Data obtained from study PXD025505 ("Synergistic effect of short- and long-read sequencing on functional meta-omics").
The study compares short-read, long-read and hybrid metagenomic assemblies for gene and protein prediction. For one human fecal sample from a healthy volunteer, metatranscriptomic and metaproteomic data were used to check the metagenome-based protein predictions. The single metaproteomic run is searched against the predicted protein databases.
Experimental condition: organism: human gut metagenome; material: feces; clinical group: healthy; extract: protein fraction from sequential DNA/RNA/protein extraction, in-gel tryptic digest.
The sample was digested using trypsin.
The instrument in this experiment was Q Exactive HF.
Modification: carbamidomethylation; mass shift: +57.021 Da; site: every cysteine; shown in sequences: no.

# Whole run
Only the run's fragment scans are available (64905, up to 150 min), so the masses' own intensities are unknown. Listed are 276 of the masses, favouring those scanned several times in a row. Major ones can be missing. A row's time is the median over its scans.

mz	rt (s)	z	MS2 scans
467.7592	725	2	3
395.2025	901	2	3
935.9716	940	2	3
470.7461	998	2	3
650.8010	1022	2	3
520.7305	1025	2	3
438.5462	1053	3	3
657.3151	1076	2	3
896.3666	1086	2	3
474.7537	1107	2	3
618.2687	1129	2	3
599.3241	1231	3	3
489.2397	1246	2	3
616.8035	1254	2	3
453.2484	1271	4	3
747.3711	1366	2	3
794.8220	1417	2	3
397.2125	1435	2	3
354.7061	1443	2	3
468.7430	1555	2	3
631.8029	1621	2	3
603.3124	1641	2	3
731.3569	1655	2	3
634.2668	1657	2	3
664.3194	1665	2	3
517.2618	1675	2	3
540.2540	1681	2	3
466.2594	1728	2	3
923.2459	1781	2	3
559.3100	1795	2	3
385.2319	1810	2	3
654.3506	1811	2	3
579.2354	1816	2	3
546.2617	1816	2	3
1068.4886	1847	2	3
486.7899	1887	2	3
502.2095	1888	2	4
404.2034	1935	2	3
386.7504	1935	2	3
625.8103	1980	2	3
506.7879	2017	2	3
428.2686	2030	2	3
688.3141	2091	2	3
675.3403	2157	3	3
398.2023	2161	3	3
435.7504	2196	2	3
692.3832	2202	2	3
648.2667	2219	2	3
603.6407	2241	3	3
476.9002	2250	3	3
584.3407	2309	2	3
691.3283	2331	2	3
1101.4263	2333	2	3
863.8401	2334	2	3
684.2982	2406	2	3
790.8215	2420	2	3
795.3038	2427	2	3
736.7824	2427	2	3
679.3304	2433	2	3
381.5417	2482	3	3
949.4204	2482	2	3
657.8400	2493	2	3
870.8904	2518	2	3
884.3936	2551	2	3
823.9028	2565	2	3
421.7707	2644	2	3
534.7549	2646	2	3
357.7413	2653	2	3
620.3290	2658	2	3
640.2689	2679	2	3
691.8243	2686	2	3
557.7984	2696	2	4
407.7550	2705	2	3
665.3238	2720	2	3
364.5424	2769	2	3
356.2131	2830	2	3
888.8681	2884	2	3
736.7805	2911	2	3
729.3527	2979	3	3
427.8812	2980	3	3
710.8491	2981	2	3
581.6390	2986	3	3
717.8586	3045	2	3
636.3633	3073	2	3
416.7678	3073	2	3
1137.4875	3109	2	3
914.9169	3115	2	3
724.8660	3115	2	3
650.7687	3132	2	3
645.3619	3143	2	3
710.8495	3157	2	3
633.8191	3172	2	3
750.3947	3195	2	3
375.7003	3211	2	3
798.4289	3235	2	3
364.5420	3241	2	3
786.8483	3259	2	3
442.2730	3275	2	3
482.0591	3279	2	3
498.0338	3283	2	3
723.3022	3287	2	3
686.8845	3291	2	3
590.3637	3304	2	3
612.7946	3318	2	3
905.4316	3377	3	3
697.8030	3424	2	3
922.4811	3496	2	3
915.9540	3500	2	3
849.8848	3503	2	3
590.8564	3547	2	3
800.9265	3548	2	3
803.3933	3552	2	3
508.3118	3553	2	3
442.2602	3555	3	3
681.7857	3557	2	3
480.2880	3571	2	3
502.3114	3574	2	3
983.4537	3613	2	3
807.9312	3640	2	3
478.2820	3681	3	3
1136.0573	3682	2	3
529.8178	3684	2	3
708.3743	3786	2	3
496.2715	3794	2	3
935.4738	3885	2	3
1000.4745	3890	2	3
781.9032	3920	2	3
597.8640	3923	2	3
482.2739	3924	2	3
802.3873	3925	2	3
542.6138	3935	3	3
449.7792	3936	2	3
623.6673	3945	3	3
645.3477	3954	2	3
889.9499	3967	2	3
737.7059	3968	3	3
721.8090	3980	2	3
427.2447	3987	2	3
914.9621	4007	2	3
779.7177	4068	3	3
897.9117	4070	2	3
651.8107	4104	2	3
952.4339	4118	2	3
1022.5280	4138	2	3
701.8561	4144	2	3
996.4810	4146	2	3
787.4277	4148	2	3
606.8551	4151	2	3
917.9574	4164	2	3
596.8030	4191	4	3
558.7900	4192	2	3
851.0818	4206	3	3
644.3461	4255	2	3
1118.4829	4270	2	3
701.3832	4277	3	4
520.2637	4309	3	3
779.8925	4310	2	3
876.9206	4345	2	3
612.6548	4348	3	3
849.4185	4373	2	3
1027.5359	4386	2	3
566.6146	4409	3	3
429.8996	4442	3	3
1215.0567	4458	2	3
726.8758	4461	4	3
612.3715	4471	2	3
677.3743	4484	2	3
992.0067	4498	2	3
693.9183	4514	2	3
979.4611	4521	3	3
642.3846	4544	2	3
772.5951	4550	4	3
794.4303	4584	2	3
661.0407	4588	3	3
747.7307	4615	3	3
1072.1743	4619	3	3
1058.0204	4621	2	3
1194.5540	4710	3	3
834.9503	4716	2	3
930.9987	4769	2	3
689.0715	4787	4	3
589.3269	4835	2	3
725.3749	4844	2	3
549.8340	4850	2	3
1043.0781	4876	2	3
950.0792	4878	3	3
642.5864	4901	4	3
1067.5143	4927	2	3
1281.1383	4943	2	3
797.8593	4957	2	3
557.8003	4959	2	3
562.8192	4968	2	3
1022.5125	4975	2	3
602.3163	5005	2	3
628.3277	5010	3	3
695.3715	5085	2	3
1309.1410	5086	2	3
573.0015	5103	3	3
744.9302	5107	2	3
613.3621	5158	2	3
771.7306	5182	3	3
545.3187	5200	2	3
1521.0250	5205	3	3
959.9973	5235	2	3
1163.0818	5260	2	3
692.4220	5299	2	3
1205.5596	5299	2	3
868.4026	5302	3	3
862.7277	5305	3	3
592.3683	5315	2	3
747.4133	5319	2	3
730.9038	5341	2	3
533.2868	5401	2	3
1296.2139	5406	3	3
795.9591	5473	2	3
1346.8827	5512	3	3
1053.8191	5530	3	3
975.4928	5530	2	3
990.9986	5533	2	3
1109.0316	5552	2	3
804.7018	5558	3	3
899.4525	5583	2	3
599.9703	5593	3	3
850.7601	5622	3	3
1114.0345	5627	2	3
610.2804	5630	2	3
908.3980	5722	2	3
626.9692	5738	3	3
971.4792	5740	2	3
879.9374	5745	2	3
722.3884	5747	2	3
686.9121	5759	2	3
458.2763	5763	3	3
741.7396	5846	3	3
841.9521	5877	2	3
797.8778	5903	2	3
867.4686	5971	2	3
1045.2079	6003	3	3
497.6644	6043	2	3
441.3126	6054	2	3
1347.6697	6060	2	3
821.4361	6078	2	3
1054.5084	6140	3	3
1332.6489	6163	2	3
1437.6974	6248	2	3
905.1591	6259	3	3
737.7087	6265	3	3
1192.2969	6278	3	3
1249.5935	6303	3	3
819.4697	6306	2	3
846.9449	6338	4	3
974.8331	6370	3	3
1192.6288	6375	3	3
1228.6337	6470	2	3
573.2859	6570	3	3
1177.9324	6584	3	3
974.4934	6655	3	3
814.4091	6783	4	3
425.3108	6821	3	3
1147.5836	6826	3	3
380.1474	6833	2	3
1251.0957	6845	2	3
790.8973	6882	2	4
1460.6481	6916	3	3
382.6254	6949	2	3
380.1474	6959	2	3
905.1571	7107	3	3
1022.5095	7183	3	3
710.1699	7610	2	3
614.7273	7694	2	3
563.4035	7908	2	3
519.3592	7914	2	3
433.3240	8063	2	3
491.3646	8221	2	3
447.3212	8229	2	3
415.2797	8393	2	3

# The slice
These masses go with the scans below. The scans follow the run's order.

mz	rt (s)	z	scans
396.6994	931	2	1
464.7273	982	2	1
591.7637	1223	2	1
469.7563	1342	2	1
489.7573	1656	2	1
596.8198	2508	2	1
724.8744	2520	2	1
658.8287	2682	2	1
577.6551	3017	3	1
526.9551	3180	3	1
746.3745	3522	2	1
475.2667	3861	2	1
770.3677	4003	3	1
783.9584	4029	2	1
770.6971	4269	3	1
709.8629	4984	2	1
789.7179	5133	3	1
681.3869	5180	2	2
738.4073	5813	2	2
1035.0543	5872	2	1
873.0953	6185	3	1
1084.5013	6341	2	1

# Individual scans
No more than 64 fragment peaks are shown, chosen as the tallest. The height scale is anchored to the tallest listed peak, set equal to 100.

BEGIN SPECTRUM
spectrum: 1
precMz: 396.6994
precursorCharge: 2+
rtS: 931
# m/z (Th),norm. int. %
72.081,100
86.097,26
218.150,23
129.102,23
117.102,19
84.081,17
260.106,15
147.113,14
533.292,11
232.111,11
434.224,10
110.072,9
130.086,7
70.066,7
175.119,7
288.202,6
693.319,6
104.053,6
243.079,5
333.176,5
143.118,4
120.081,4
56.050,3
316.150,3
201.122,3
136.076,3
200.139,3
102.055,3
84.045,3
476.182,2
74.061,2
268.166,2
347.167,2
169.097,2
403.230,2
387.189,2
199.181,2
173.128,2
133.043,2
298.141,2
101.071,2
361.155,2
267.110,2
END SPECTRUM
Peptide call: VCVTDAK [99%]
Fragment assignments: 72.081: imm V | 74.061: imm T | 84.081: imm K-17 | 129.102: y1-18 | 130.086: y1-17 | 133.043: imm C(cam) | 147.113: y1 | 200.139: y2-18 | 201.122: y2-17 | 218.150: y2 | 232.111: a2 | 260.106: b2 | 316.150: y3-17 | 333.176: y3 | 347.167: y6(2+) | 361.155: int(CVT) | 387.189: int(VTDA) | 434.224: y4 | 476.182: int(CVTD) | 533.292: y5 | 693.319: y6

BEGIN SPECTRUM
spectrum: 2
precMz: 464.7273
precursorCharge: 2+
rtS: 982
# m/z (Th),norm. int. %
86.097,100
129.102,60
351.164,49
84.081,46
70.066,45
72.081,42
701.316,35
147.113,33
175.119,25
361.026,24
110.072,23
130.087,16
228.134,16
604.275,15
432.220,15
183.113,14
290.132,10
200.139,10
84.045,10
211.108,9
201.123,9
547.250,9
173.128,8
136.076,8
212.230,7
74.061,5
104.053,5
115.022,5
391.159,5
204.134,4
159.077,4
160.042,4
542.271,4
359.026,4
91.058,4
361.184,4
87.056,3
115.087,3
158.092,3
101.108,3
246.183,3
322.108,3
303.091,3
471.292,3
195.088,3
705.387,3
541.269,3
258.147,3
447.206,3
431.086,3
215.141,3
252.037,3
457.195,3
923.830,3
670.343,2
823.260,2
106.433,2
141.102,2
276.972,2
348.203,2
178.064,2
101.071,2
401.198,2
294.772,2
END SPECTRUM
Peptide call: INPGDAGER [98%]
Fragment assignments: 70.066: imm P | 84.045: imm E-18 | 86.097: imm L/I | 87.056: imm N | 158.092: y1-17 | 175.119: y1 | 200.139: a2 | 211.108: b2-17 | 228.134: b2 | 351.164: y7(2+) | 361.184: y3 | 432.220: y4 | 547.250: y5 | 604.275: y6 | 701.316: y7

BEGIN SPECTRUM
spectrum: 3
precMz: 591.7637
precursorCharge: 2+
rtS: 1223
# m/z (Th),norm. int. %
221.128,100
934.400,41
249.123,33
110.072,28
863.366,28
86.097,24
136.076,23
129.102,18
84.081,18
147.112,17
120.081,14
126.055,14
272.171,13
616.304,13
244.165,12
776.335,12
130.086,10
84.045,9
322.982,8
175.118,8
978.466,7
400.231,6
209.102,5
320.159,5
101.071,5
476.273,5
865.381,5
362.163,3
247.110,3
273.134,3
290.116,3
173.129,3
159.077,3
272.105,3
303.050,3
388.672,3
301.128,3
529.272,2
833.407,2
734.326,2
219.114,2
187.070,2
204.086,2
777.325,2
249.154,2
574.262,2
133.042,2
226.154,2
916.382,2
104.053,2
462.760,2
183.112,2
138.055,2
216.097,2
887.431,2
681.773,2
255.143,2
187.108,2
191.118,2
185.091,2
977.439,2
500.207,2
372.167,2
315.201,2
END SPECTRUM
Peptide call: TFASCSEQPR [99%]
Fragment assignments: 84.045: imm E-18 | 101.071: imm Q | 120.081: imm F | 133.042: imm C(cam) | 159.077: int(AS) | 175.118: y1 | 191.118: int(FA-28) | 219.114: int(FA) | 221.128: a2 | 249.123: b2 | 255.143: y2-17 | 272.171: y2 | 320.159: b3 | 388.672: y6(2+) | 400.231: y3 | 529.272: y4 | 616.304: y5 | 776.335: y6 | 863.366: y7 | 934.400: y8

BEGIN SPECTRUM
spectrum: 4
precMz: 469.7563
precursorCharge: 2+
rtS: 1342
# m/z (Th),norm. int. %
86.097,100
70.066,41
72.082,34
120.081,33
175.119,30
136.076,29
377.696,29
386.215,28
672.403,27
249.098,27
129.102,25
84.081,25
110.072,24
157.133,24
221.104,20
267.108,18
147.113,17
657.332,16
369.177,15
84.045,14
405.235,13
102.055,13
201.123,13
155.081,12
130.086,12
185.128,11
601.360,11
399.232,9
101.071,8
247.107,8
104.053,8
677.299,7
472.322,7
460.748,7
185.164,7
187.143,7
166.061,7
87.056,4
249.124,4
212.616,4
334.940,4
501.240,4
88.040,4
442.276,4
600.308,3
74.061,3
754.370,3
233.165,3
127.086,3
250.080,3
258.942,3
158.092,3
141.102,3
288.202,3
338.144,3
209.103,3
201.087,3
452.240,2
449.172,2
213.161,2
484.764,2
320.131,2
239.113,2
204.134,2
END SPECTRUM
Peptide call: LAPGVDPNR [99%]
Fragment assignments: 70.066: imm P | 72.082: imm V | 86.097: imm L/I | 87.056: imm N | 88.040: imm D | 127.086: int(PG-28) | 155.081: int(PG) | 157.133: a2 | 158.092: y1-17 | 175.119: y1 | 185.128: b2 | 369.177: int(PGVD) | 377.696: y7(2+) | 386.215: y3 | 460.748: parent-18(2+) | 501.240: y4 | 600.308: y5 | 657.332: y6

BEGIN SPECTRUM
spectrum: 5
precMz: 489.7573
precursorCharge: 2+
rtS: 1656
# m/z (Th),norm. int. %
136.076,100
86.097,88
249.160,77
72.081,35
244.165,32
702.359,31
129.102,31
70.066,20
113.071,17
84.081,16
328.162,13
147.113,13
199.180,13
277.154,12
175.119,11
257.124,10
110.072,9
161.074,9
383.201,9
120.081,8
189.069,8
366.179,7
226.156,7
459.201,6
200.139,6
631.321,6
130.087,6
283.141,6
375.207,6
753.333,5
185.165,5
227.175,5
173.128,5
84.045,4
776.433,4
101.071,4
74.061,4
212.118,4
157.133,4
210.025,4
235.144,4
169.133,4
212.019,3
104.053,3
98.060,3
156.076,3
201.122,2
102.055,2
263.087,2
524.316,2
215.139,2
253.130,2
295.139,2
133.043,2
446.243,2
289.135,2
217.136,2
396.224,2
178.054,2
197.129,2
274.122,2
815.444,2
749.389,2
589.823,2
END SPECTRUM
Peptide call: YIAGQAMPK [99%]
Fragment assignments: 70.066: imm P | 84.045: imm Q-17 | 84.081: imm K-17 | 86.097: imm L/I | 101.071: imm Q | 104.053: imm M | 129.102: y1-18 | 130.087: y1-17 | 136.076: imm Y | 147.113: y1 | 226.156: y2-18 | 244.165: y2 | 249.160: a2 | 257.124: int(AGQ) | 277.154: b2 | 328.162: int(AGQA) | 375.207: y3 | 446.243: y4 | 631.321: y6 | 702.359: y7 | 815.444: y8

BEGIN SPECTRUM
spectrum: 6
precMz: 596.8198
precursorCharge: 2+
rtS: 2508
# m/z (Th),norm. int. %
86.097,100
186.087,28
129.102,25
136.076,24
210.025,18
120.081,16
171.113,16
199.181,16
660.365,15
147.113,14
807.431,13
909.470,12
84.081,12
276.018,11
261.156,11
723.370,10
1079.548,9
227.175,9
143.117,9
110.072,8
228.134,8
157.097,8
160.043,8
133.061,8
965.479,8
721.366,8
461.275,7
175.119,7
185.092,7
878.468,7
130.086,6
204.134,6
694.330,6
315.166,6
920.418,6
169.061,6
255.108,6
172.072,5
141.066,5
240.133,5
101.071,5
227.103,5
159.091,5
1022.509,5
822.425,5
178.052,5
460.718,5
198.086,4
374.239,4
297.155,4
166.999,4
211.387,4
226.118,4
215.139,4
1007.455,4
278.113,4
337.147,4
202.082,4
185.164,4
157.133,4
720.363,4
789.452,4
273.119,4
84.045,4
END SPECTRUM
Peptide call: LGGSAFAQSLNK [99%]
Fragment assignments: 84.045: imm Q-17 | 84.081: imm K-17 | 86.097: imm L/I | 101.071: imm Q | 120.081: imm F | 129.102: y1-18 | 130.086: y1-17 | 143.117: a2 | 147.113: y1 | 171.113: b2 | 202.082: int(GGS) | 228.134: b3 | 261.156: y2 | 273.119: int(GGSA) | 297.155: b4-18 | 315.166: b4 | 374.239: y3 | 461.275: y4 | 660.365: y6 | 807.431: y7 | 878.468: y8 | 1079.548: y11

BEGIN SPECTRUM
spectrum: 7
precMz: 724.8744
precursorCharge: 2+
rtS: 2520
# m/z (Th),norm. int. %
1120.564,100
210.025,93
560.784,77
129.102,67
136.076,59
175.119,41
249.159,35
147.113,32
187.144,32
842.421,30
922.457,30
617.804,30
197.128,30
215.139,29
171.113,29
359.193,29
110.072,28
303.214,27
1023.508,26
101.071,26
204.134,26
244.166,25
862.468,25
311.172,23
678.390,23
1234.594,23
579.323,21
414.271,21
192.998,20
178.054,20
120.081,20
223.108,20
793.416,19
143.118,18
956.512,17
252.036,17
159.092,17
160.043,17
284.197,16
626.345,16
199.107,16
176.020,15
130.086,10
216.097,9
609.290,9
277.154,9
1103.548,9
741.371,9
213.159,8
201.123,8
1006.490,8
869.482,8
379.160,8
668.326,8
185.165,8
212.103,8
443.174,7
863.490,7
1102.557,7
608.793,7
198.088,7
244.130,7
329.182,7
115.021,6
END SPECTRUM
Peptide call: LTNPTEDVFEKR [99%]
Fragment assignments: 120.081: imm F | 171.113: int(PT-28) | 175.119: y1 | 187.144: a2 | 197.128: b2-18 | 198.088: int(TN-18) | 199.107: int(PT) | 212.103: int(NP) | 215.139: b2 | 216.097: int(TN) | 303.214: y2 | 311.172: b3-18 | 329.182: b3 | 443.174: int(PTED) | 560.784: y9(2+) | 579.323: y4 | 608.793: y10-18(2+) | 609.290: y10-17(2+) | 617.804: y10(2+) | 668.326: y11(2+) | 678.390: y5 | 793.416: y6 | 922.457: y7 | 1006.490: y8-17 | 1023.508: y8 | 1102.557: y9-18 | 1103.548: y9-17 | 1120.564: y9 | 1234.594: y10

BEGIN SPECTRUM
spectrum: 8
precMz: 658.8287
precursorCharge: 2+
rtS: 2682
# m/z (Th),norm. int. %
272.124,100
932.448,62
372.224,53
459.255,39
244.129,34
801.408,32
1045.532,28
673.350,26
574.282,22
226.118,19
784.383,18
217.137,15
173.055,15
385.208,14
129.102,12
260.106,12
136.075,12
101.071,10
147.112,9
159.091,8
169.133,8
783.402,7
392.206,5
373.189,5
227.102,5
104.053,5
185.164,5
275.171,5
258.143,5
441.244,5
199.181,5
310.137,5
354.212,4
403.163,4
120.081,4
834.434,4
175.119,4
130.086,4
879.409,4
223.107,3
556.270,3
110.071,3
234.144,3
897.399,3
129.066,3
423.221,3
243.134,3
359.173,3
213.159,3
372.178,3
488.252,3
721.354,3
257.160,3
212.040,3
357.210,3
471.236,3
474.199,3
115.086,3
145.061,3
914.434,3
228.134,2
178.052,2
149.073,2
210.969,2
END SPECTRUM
Peptide call: DGVIMQVDSPQK [99%]
Fragment assignments: 101.071: imm Q | 104.053: imm M | 129.102: y1-18 | 130.086: y1-17 | 145.061: a2 | 147.112: y1 | 173.055: b2 | 185.164: int(VI-28) | 213.159: int(VI) | 226.118: int(PQ) | 228.134: int(QV) | 244.129: a3 | 257.160: y2-18 | 258.143: y2-17 | 260.106: int(MQ) | 272.124: b3 | 275.171: y2 | 354.212: y3-18 | 357.210: a4 | 359.173: int(MQV) | 372.224: y3 | 373.189: int(IMQ) | 385.208: b4 | 392.206: y7-18(2+) | 441.244: y4-18 | 459.255: y4 | 474.199: int(MQVD) | 556.270: y5-18 | 574.282: y5 | 673.350: y6 | 783.402: y7-18 | 784.383: y7-17 | 801.408: y7 | 914.434: y8-18 | 932.448: y8 | 1045.532: y9

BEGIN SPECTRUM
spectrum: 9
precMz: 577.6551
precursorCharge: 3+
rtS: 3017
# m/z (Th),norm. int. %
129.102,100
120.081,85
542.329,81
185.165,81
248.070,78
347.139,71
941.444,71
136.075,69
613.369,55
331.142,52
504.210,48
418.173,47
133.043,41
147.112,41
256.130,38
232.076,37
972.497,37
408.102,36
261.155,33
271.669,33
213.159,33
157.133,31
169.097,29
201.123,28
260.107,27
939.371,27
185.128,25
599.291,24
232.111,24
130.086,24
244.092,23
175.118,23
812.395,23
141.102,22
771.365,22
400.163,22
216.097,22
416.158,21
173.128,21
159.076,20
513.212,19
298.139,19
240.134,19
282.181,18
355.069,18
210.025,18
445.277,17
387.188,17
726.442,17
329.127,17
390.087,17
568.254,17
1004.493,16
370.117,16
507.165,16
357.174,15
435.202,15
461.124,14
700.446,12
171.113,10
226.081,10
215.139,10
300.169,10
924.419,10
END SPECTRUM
Peptide call: LKEQYVNEIAPALNK as its M+1 isotope [90%]
Fragment assignments: 129.102: y1-18 | 130.086: y1-17 | 136.075: imm Y | 147.112: y1 | 261.155: y2 | 271.669: y5(2+) | 445.277: y4 | 542.329: y5 | 613.369: y6 | 726.442: y7 | 1004.493: b8

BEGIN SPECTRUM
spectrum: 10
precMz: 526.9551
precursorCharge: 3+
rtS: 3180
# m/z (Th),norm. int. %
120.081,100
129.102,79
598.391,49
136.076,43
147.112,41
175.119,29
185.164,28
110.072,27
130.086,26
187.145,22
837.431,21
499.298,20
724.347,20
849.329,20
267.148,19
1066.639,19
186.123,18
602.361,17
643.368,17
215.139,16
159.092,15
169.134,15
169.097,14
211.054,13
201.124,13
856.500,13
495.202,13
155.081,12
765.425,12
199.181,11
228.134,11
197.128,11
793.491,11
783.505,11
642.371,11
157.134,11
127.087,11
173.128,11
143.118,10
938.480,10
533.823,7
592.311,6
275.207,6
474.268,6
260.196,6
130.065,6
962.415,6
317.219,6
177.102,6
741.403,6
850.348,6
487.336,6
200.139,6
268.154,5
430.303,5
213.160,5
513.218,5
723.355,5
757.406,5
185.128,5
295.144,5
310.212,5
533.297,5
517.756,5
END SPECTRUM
Peptide call: PGPCTPWGKPALGLK [99%]
Fragment assignments: 127.087: a2 | 129.102: y1-18 | 130.086: y1-17 | 147.112: y1 | 155.081: b2 | 159.092: imm W | 260.196: y2 | 317.219: y3 | 430.303: y4 | 495.202: b5-18 | 513.218: b5 | 533.823: y10(2+) | 598.391: y6 | 741.403: y14(2+) | 783.505: y8 | 1066.639: y10

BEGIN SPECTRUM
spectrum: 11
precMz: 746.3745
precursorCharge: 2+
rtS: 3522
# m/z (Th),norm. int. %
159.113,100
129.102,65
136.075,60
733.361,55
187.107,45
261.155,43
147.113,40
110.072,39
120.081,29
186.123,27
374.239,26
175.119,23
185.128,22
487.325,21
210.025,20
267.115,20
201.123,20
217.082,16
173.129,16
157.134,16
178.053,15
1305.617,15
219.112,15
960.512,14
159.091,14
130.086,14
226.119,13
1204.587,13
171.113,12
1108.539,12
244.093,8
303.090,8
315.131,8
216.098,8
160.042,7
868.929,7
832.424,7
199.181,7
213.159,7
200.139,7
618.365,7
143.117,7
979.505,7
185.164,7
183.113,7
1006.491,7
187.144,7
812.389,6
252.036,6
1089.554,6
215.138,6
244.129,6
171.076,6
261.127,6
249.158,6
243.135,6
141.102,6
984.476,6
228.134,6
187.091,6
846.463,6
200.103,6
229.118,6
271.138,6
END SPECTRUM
Peptide call: SVTDENDLMIINK [99%]
Fragment assignments: 129.102: y1-18 | 130.086: y1-17 | 147.113: y1 | 159.113: a2 | 187.107: b2 | 244.129: y2-17 | 261.155: y2 | 374.239: y3 | 487.325: y4 | 618.365: y5 | 846.463: y7 | 960.512: y8 | 1089.554: y9 | 1204.587: y10 | 1305.617: y11

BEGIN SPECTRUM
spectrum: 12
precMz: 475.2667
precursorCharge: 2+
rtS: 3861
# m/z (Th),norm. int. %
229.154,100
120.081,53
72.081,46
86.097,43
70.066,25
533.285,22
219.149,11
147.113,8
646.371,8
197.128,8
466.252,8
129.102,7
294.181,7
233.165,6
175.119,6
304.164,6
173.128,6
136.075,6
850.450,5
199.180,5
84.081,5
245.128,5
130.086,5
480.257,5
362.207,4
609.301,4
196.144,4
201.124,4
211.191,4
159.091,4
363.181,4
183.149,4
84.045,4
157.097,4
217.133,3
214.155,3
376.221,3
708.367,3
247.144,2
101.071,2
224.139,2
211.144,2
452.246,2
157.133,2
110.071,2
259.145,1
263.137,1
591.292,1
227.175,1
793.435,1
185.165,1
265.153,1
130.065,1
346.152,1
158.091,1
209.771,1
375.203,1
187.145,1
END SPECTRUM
Peptide call: VGFIGLGMR [98%]
Fragment assignments: 72.081: imm V | 86.097: imm L/I | 120.081: imm F | 129.102: a2 | 157.097: b2 | 158.091: y1-17 | 175.119: y1 | 304.164: b3 | 346.152: y3-17 | 363.181: y3 | 375.203: int(GFIG) | 533.285: y5 | 646.371: y6 | 793.435: y7 | 850.450: y8

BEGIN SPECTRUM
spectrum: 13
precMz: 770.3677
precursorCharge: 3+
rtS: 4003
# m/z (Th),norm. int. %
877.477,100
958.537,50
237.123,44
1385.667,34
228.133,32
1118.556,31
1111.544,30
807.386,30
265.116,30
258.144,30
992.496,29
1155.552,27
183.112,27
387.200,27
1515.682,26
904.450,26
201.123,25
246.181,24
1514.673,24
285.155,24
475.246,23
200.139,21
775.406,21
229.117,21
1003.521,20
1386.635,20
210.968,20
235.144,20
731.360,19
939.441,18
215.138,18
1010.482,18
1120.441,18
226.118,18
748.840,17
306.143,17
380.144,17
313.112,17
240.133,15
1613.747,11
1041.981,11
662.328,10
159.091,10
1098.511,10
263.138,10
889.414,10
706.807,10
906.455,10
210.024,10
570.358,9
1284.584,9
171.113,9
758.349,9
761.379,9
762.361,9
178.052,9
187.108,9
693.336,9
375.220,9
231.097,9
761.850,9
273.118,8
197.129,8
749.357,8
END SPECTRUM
Peptide call: INGFTYVETEYDPYKNEVK [99%]
Fragment assignments: 200.139: a2 | 228.133: b2 | 246.181: y2 | 285.155: b3 | 306.143: int(GFT) | 375.220: y3 | 693.336: y11(2+) | 748.840: y12-18(2+) | 807.386: y13(2+) | 877.477: y7 | 939.441: y15(2+) | 992.496: y8 | 1098.511: y18(2+) | 1155.552: y9 | 1385.667: y11 | 1514.673: y12 | 1515.682: y12+i | 1613.747: y13

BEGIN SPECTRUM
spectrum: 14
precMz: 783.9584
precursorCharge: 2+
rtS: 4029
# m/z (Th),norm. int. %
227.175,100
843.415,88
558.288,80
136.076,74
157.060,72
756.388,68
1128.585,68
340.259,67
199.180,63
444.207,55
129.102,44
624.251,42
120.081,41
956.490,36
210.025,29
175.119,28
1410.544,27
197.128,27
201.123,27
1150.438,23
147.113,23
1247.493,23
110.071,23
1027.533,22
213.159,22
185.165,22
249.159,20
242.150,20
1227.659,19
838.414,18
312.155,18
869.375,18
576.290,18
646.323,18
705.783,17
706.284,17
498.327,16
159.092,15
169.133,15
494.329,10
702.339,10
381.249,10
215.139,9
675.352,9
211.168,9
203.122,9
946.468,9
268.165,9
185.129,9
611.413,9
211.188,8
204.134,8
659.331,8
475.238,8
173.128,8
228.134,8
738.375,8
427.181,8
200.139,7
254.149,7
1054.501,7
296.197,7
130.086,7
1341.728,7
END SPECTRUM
Peptide call: LILVTAISPTPAGEGK [99%]
Fragment assignments: 129.102: y1-18 | 130.086: y1-17 | 147.113: y1 | 173.128: int(VT-28) | 185.129: int(AI) | 185.165: int(LV-28) | 199.180: a2 | 201.123: int(VT) | 204.134: y2 | 213.159: int(LV) | 227.175: b2 | 340.259: b3 | 444.207: y5-17 | 558.288: y6 | 611.413: b6 | 659.331: y7 | 738.375: y8-18 | 756.388: y8 | 843.415: y9 | 1027.533: y11 | 1128.585: y12 | 1227.659: y13

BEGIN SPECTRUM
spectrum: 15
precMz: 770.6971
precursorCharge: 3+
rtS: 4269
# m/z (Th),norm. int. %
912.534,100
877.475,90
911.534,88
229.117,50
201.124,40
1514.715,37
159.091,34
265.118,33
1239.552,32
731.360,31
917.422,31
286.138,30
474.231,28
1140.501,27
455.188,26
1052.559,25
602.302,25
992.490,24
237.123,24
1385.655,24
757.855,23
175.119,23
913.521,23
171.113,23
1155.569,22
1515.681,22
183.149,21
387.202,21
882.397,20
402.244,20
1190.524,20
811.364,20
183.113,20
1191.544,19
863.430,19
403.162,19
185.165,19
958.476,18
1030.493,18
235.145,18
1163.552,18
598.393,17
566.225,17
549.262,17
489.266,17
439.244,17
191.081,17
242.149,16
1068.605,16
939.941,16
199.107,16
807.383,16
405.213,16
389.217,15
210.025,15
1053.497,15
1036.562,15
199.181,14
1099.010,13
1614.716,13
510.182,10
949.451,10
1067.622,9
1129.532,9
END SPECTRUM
Compared with scan 13, the neutral mass is about 0.99 Da heavier. Shared peaks include that scan's y7, y8, y9, y11 and y13(2+). Moved by the same mass, divided by the ion's charge: scan 13's b2 to 229.117, b3 to 286.138, y18(2+) to 1099.010.
Peptide call: IN(deam)GFTYVETEYDPYKNEVK [98%]
Fragment assignments: 201.124: a2 | 229.117: b2 | 286.138: b3 | 389.217: int(PYK) | 439.244: y7(2+) | 489.266: y4 | 757.855: y12(2+) | 807.383: y13(2+) | 877.475: y7 | 992.490: y8 | 1099.010: y18(2+) | 1155.569: y9 | 1385.655: y11 | 1514.715: y12

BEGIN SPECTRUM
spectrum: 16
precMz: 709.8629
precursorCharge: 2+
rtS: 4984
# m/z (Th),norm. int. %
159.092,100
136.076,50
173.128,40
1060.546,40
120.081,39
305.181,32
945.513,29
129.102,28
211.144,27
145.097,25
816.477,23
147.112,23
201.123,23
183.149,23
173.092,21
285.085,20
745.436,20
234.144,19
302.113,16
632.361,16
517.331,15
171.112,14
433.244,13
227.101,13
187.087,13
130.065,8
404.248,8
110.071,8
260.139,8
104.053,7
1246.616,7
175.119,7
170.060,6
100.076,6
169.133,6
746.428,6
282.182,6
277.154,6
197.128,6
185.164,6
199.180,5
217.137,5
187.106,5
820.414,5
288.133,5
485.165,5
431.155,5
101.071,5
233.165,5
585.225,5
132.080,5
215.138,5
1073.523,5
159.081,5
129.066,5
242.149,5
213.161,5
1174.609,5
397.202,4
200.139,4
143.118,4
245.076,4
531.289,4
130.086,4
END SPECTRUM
Peptide call: ATWDEALDLVASK [99%]
Fragment assignments: 129.102: y1-18 | 130.086: y1-17 | 143.118: int(VA-28) | 145.097: a2 | 147.112: y1 | 159.092: imm W | 171.112: int(VA) | 173.092: b2 | 185.164: int(LV-28) | 213.161: int(LV) | 234.144: y2 | 245.076: int(DE) | 260.139: int(TW-28) | 288.133: int(TW) | 302.113: int(WD) | 305.181: y3 | 404.248: y4 | 431.155: int(WDE) | 517.331: y5 | 585.225: b5-18 | 632.361: y6 | 745.436: y7 | 816.477: y8 | 945.513: y9 | 1060.546: y10 | 1246.616: y11

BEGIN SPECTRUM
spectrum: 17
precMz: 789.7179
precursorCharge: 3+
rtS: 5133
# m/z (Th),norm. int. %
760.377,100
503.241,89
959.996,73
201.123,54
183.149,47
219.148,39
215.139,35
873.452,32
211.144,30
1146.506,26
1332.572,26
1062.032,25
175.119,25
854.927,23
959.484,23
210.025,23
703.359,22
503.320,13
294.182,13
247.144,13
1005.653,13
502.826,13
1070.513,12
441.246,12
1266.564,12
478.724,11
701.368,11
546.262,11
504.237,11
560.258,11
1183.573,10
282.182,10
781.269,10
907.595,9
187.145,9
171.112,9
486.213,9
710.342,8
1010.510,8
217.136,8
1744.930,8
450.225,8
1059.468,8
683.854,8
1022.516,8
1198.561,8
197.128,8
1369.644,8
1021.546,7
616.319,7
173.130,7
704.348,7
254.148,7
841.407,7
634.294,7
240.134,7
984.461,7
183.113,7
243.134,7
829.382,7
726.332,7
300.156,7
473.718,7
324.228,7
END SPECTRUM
Peptide call: DIPLYGTTHADYFLGSIPCAR [90%]
Fragment assignments: 175.119: y1 | 201.123: a2 | 300.156: y5-17(2+) | 324.228: int(IPL) | 486.213: y4-17 | 503.241: y4 | 616.319: y5 | 703.359: y6 | 760.377: b7 | 873.452: y8 | 1183.573: y10 | 1369.644: y12

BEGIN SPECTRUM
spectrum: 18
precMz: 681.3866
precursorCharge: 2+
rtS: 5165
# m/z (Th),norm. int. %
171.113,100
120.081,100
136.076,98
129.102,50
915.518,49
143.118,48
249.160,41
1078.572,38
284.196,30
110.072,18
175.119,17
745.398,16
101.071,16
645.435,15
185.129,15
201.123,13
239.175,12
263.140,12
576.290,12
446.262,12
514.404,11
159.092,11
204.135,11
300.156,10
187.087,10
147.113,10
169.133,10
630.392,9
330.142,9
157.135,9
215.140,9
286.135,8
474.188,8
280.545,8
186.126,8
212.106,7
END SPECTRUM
Peptide call: VALYGIDALIEGK [99%]
Fragment assignments: 129.102: y1-18 | 136.076: imm Y | 143.118: a2 | 147.113: y1 | 157.135: int(AL-28) | 171.113: b2 | 185.129: int(AL) | 204.135: y2 | 284.196: b3 | 300.156: int(IDA) | 446.262: y4 | 630.392: y6 | 745.398: y7 | 915.518: y9 | 1078.572: y10

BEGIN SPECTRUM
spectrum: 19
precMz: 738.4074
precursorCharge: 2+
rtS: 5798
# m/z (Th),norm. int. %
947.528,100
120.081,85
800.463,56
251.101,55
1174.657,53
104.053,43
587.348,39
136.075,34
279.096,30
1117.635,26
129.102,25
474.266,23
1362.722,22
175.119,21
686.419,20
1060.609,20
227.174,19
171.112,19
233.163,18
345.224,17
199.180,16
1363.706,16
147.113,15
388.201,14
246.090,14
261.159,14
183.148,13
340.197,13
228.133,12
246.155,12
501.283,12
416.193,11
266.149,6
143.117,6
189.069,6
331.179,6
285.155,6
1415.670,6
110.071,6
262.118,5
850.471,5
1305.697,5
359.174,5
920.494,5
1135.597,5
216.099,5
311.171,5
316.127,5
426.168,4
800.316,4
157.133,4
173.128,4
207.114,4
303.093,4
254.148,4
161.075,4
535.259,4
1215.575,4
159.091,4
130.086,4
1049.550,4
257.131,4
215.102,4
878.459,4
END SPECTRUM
Peptide call: IGMGGLFNVLEVAR [99%]
Fragment assignments: 104.053: imm M | 120.081: imm F | 143.117: a2 | 161.075: int(GM-28) | 171.112: b2 | 175.119: y1 | 189.069: int(GM) | 228.133: int(GGL) | 233.163: int(LF-28) | 246.090: int(GMG) | 246.155: y2 | 261.159: int(LF) | 262.118: int(FN) | 331.179: a4 | 345.224: y3 | 359.174: b4 | 388.201: a5 | 416.193: b5 | 474.266: y4 | 587.348: y5 | 686.419: y6 | 800.463: y7 | 947.528: y8 | 1060.609: y9 | 1117.635: y10 | 1174.657: y11 | 1305.697: y12 | 1362.722: y13

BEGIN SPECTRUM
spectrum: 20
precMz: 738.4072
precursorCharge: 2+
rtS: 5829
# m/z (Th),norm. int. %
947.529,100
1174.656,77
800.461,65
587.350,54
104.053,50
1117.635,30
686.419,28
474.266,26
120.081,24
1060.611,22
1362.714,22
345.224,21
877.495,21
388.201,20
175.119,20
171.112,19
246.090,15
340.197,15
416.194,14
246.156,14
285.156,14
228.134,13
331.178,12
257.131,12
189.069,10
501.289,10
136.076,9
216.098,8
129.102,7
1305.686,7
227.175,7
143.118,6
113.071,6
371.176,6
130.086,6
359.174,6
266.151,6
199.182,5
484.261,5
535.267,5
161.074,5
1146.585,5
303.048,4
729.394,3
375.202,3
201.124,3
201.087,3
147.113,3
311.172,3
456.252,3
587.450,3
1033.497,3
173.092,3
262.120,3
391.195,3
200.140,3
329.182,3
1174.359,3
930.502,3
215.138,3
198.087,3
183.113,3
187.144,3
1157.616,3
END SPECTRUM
Same precursor as scan 19. Recurring here: that scan's y6, y7, y8, y9, y10, y11, y12 and y13.
Peptide call: IGMGGLFNVLEVAR [99%]
Fragment assignments: 104.053: imm M | 120.081: imm F | 143.118: a2 | 161.074: int(GM-28) | 171.112: b2 | 175.119: y1 | 189.069: int(GM) | 228.134: int(GGL) | 246.090: int(GMG) | 246.156: y2 | 262.120: int(FN) | 331.178: a4 | 345.224: y3 | 359.174: b4 | 375.202: int(LFN) | 388.201: a5 | 416.194: b5 | 456.252: y4-18 | 474.266: y4 | 587.350: y5 | 686.419: y6 | 729.394: parent-18(2+) | 800.461: y7 | 930.502: y8-17 | 947.529: y8 | 1060.611: y9 | 1117.635: y10 | 1174.656: y11 | 1305.686: y12 | 1362.714: y13

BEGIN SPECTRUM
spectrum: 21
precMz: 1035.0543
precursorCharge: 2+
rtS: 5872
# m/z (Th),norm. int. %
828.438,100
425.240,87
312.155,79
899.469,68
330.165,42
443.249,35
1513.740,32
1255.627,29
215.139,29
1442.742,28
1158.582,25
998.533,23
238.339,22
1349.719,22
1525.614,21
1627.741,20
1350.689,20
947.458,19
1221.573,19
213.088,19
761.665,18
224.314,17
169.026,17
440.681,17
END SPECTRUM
Peptide call: DLTIIANGLCVAPALEAAEK [90%]
Fragment assignments: 215.139: int(LT) | 312.155: b3-18 | 330.165: b3 | 425.240: b4-18 | 443.249: b4 | 828.438: y8 | 899.469: y9 | 998.533: y10 | 1158.582: y11 | 1442.742: y14 | 1513.740: y15

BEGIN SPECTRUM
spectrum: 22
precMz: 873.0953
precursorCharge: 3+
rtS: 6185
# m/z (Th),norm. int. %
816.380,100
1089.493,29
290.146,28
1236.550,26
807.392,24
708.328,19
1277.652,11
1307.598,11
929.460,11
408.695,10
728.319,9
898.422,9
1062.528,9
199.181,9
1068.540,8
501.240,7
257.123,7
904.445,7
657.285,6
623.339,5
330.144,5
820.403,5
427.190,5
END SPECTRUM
Peptide call: NAAEAAEAIGIGLQAFCIPGSVADDR as its M+1 isotope [85%]; something else [15%]
Fragment assignments: 257.123: b3 | 290.146: y2 | 408.695: y8(2+) | 657.285: b7 | 728.319: b8 | 816.380: y8 | 898.422: b10 | 929.460: y9 | 1068.540: b12 | 1089.493: y10 | 1236.550: y11 | 1307.598: y12

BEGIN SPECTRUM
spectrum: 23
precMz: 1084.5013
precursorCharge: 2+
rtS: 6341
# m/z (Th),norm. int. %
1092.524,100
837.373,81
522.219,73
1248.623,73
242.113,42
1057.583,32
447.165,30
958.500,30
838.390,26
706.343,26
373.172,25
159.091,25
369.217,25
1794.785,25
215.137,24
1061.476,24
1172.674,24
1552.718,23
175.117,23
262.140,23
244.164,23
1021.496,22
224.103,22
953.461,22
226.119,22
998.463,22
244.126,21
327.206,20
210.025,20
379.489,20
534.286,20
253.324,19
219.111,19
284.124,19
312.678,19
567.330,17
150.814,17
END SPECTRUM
Peptide call: GTTLGADDGMGVAAIMAIMEDK as its M+1 isotope [90%]
Fragment assignments: 215.137: int(TL) | 242.113: b3-18 | 244.126: y2-18 | 262.140: y2 | 373.172: y3-18 | 522.219: y4 | 706.343: y6 | 837.373: y7 | 1021.496: y9 | 1092.524: y10 | 1248.623: y12 | 1794.785: y18

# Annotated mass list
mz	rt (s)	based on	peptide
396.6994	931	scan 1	VCVTDAK
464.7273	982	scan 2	INPGDAGER
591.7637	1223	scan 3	TFASCSEQPR
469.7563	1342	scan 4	LAPGVDPNR
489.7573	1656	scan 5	YIAGQAMPK
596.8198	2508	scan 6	LGGSAFAQSLNK
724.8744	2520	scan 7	LTNPTEDVFEKR
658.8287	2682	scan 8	DGVIMQVDSPQK
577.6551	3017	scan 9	LKEQYVNEIAPALNK as its M+1 isotope
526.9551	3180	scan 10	PGPCTPWGKPALGLK
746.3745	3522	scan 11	SVTDENDLMIINK
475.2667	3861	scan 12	VGFIGLGMR
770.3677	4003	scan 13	INGFTYVETEYDPYKNEVK
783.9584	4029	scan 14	LILVTAISPTPAGEGK
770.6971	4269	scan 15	IN(deam)GFTYVETEYDPYKNEVK
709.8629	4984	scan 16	ATWDEALDLVASK
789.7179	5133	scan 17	DIPLYGTTHADYFLGSIPCAR
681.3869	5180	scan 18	VALYGIDALIEGK
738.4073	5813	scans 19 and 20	IGMGGLFNVLEVAR
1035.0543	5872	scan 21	DLTIIANGLCVAPALEAAEK
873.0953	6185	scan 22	NAAEAAEAIGIGLQAFCIPGSVADDR as its M+1 isotope
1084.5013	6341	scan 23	GTTLGADDGMGVAAIMAIMEDK as its M+1 isotope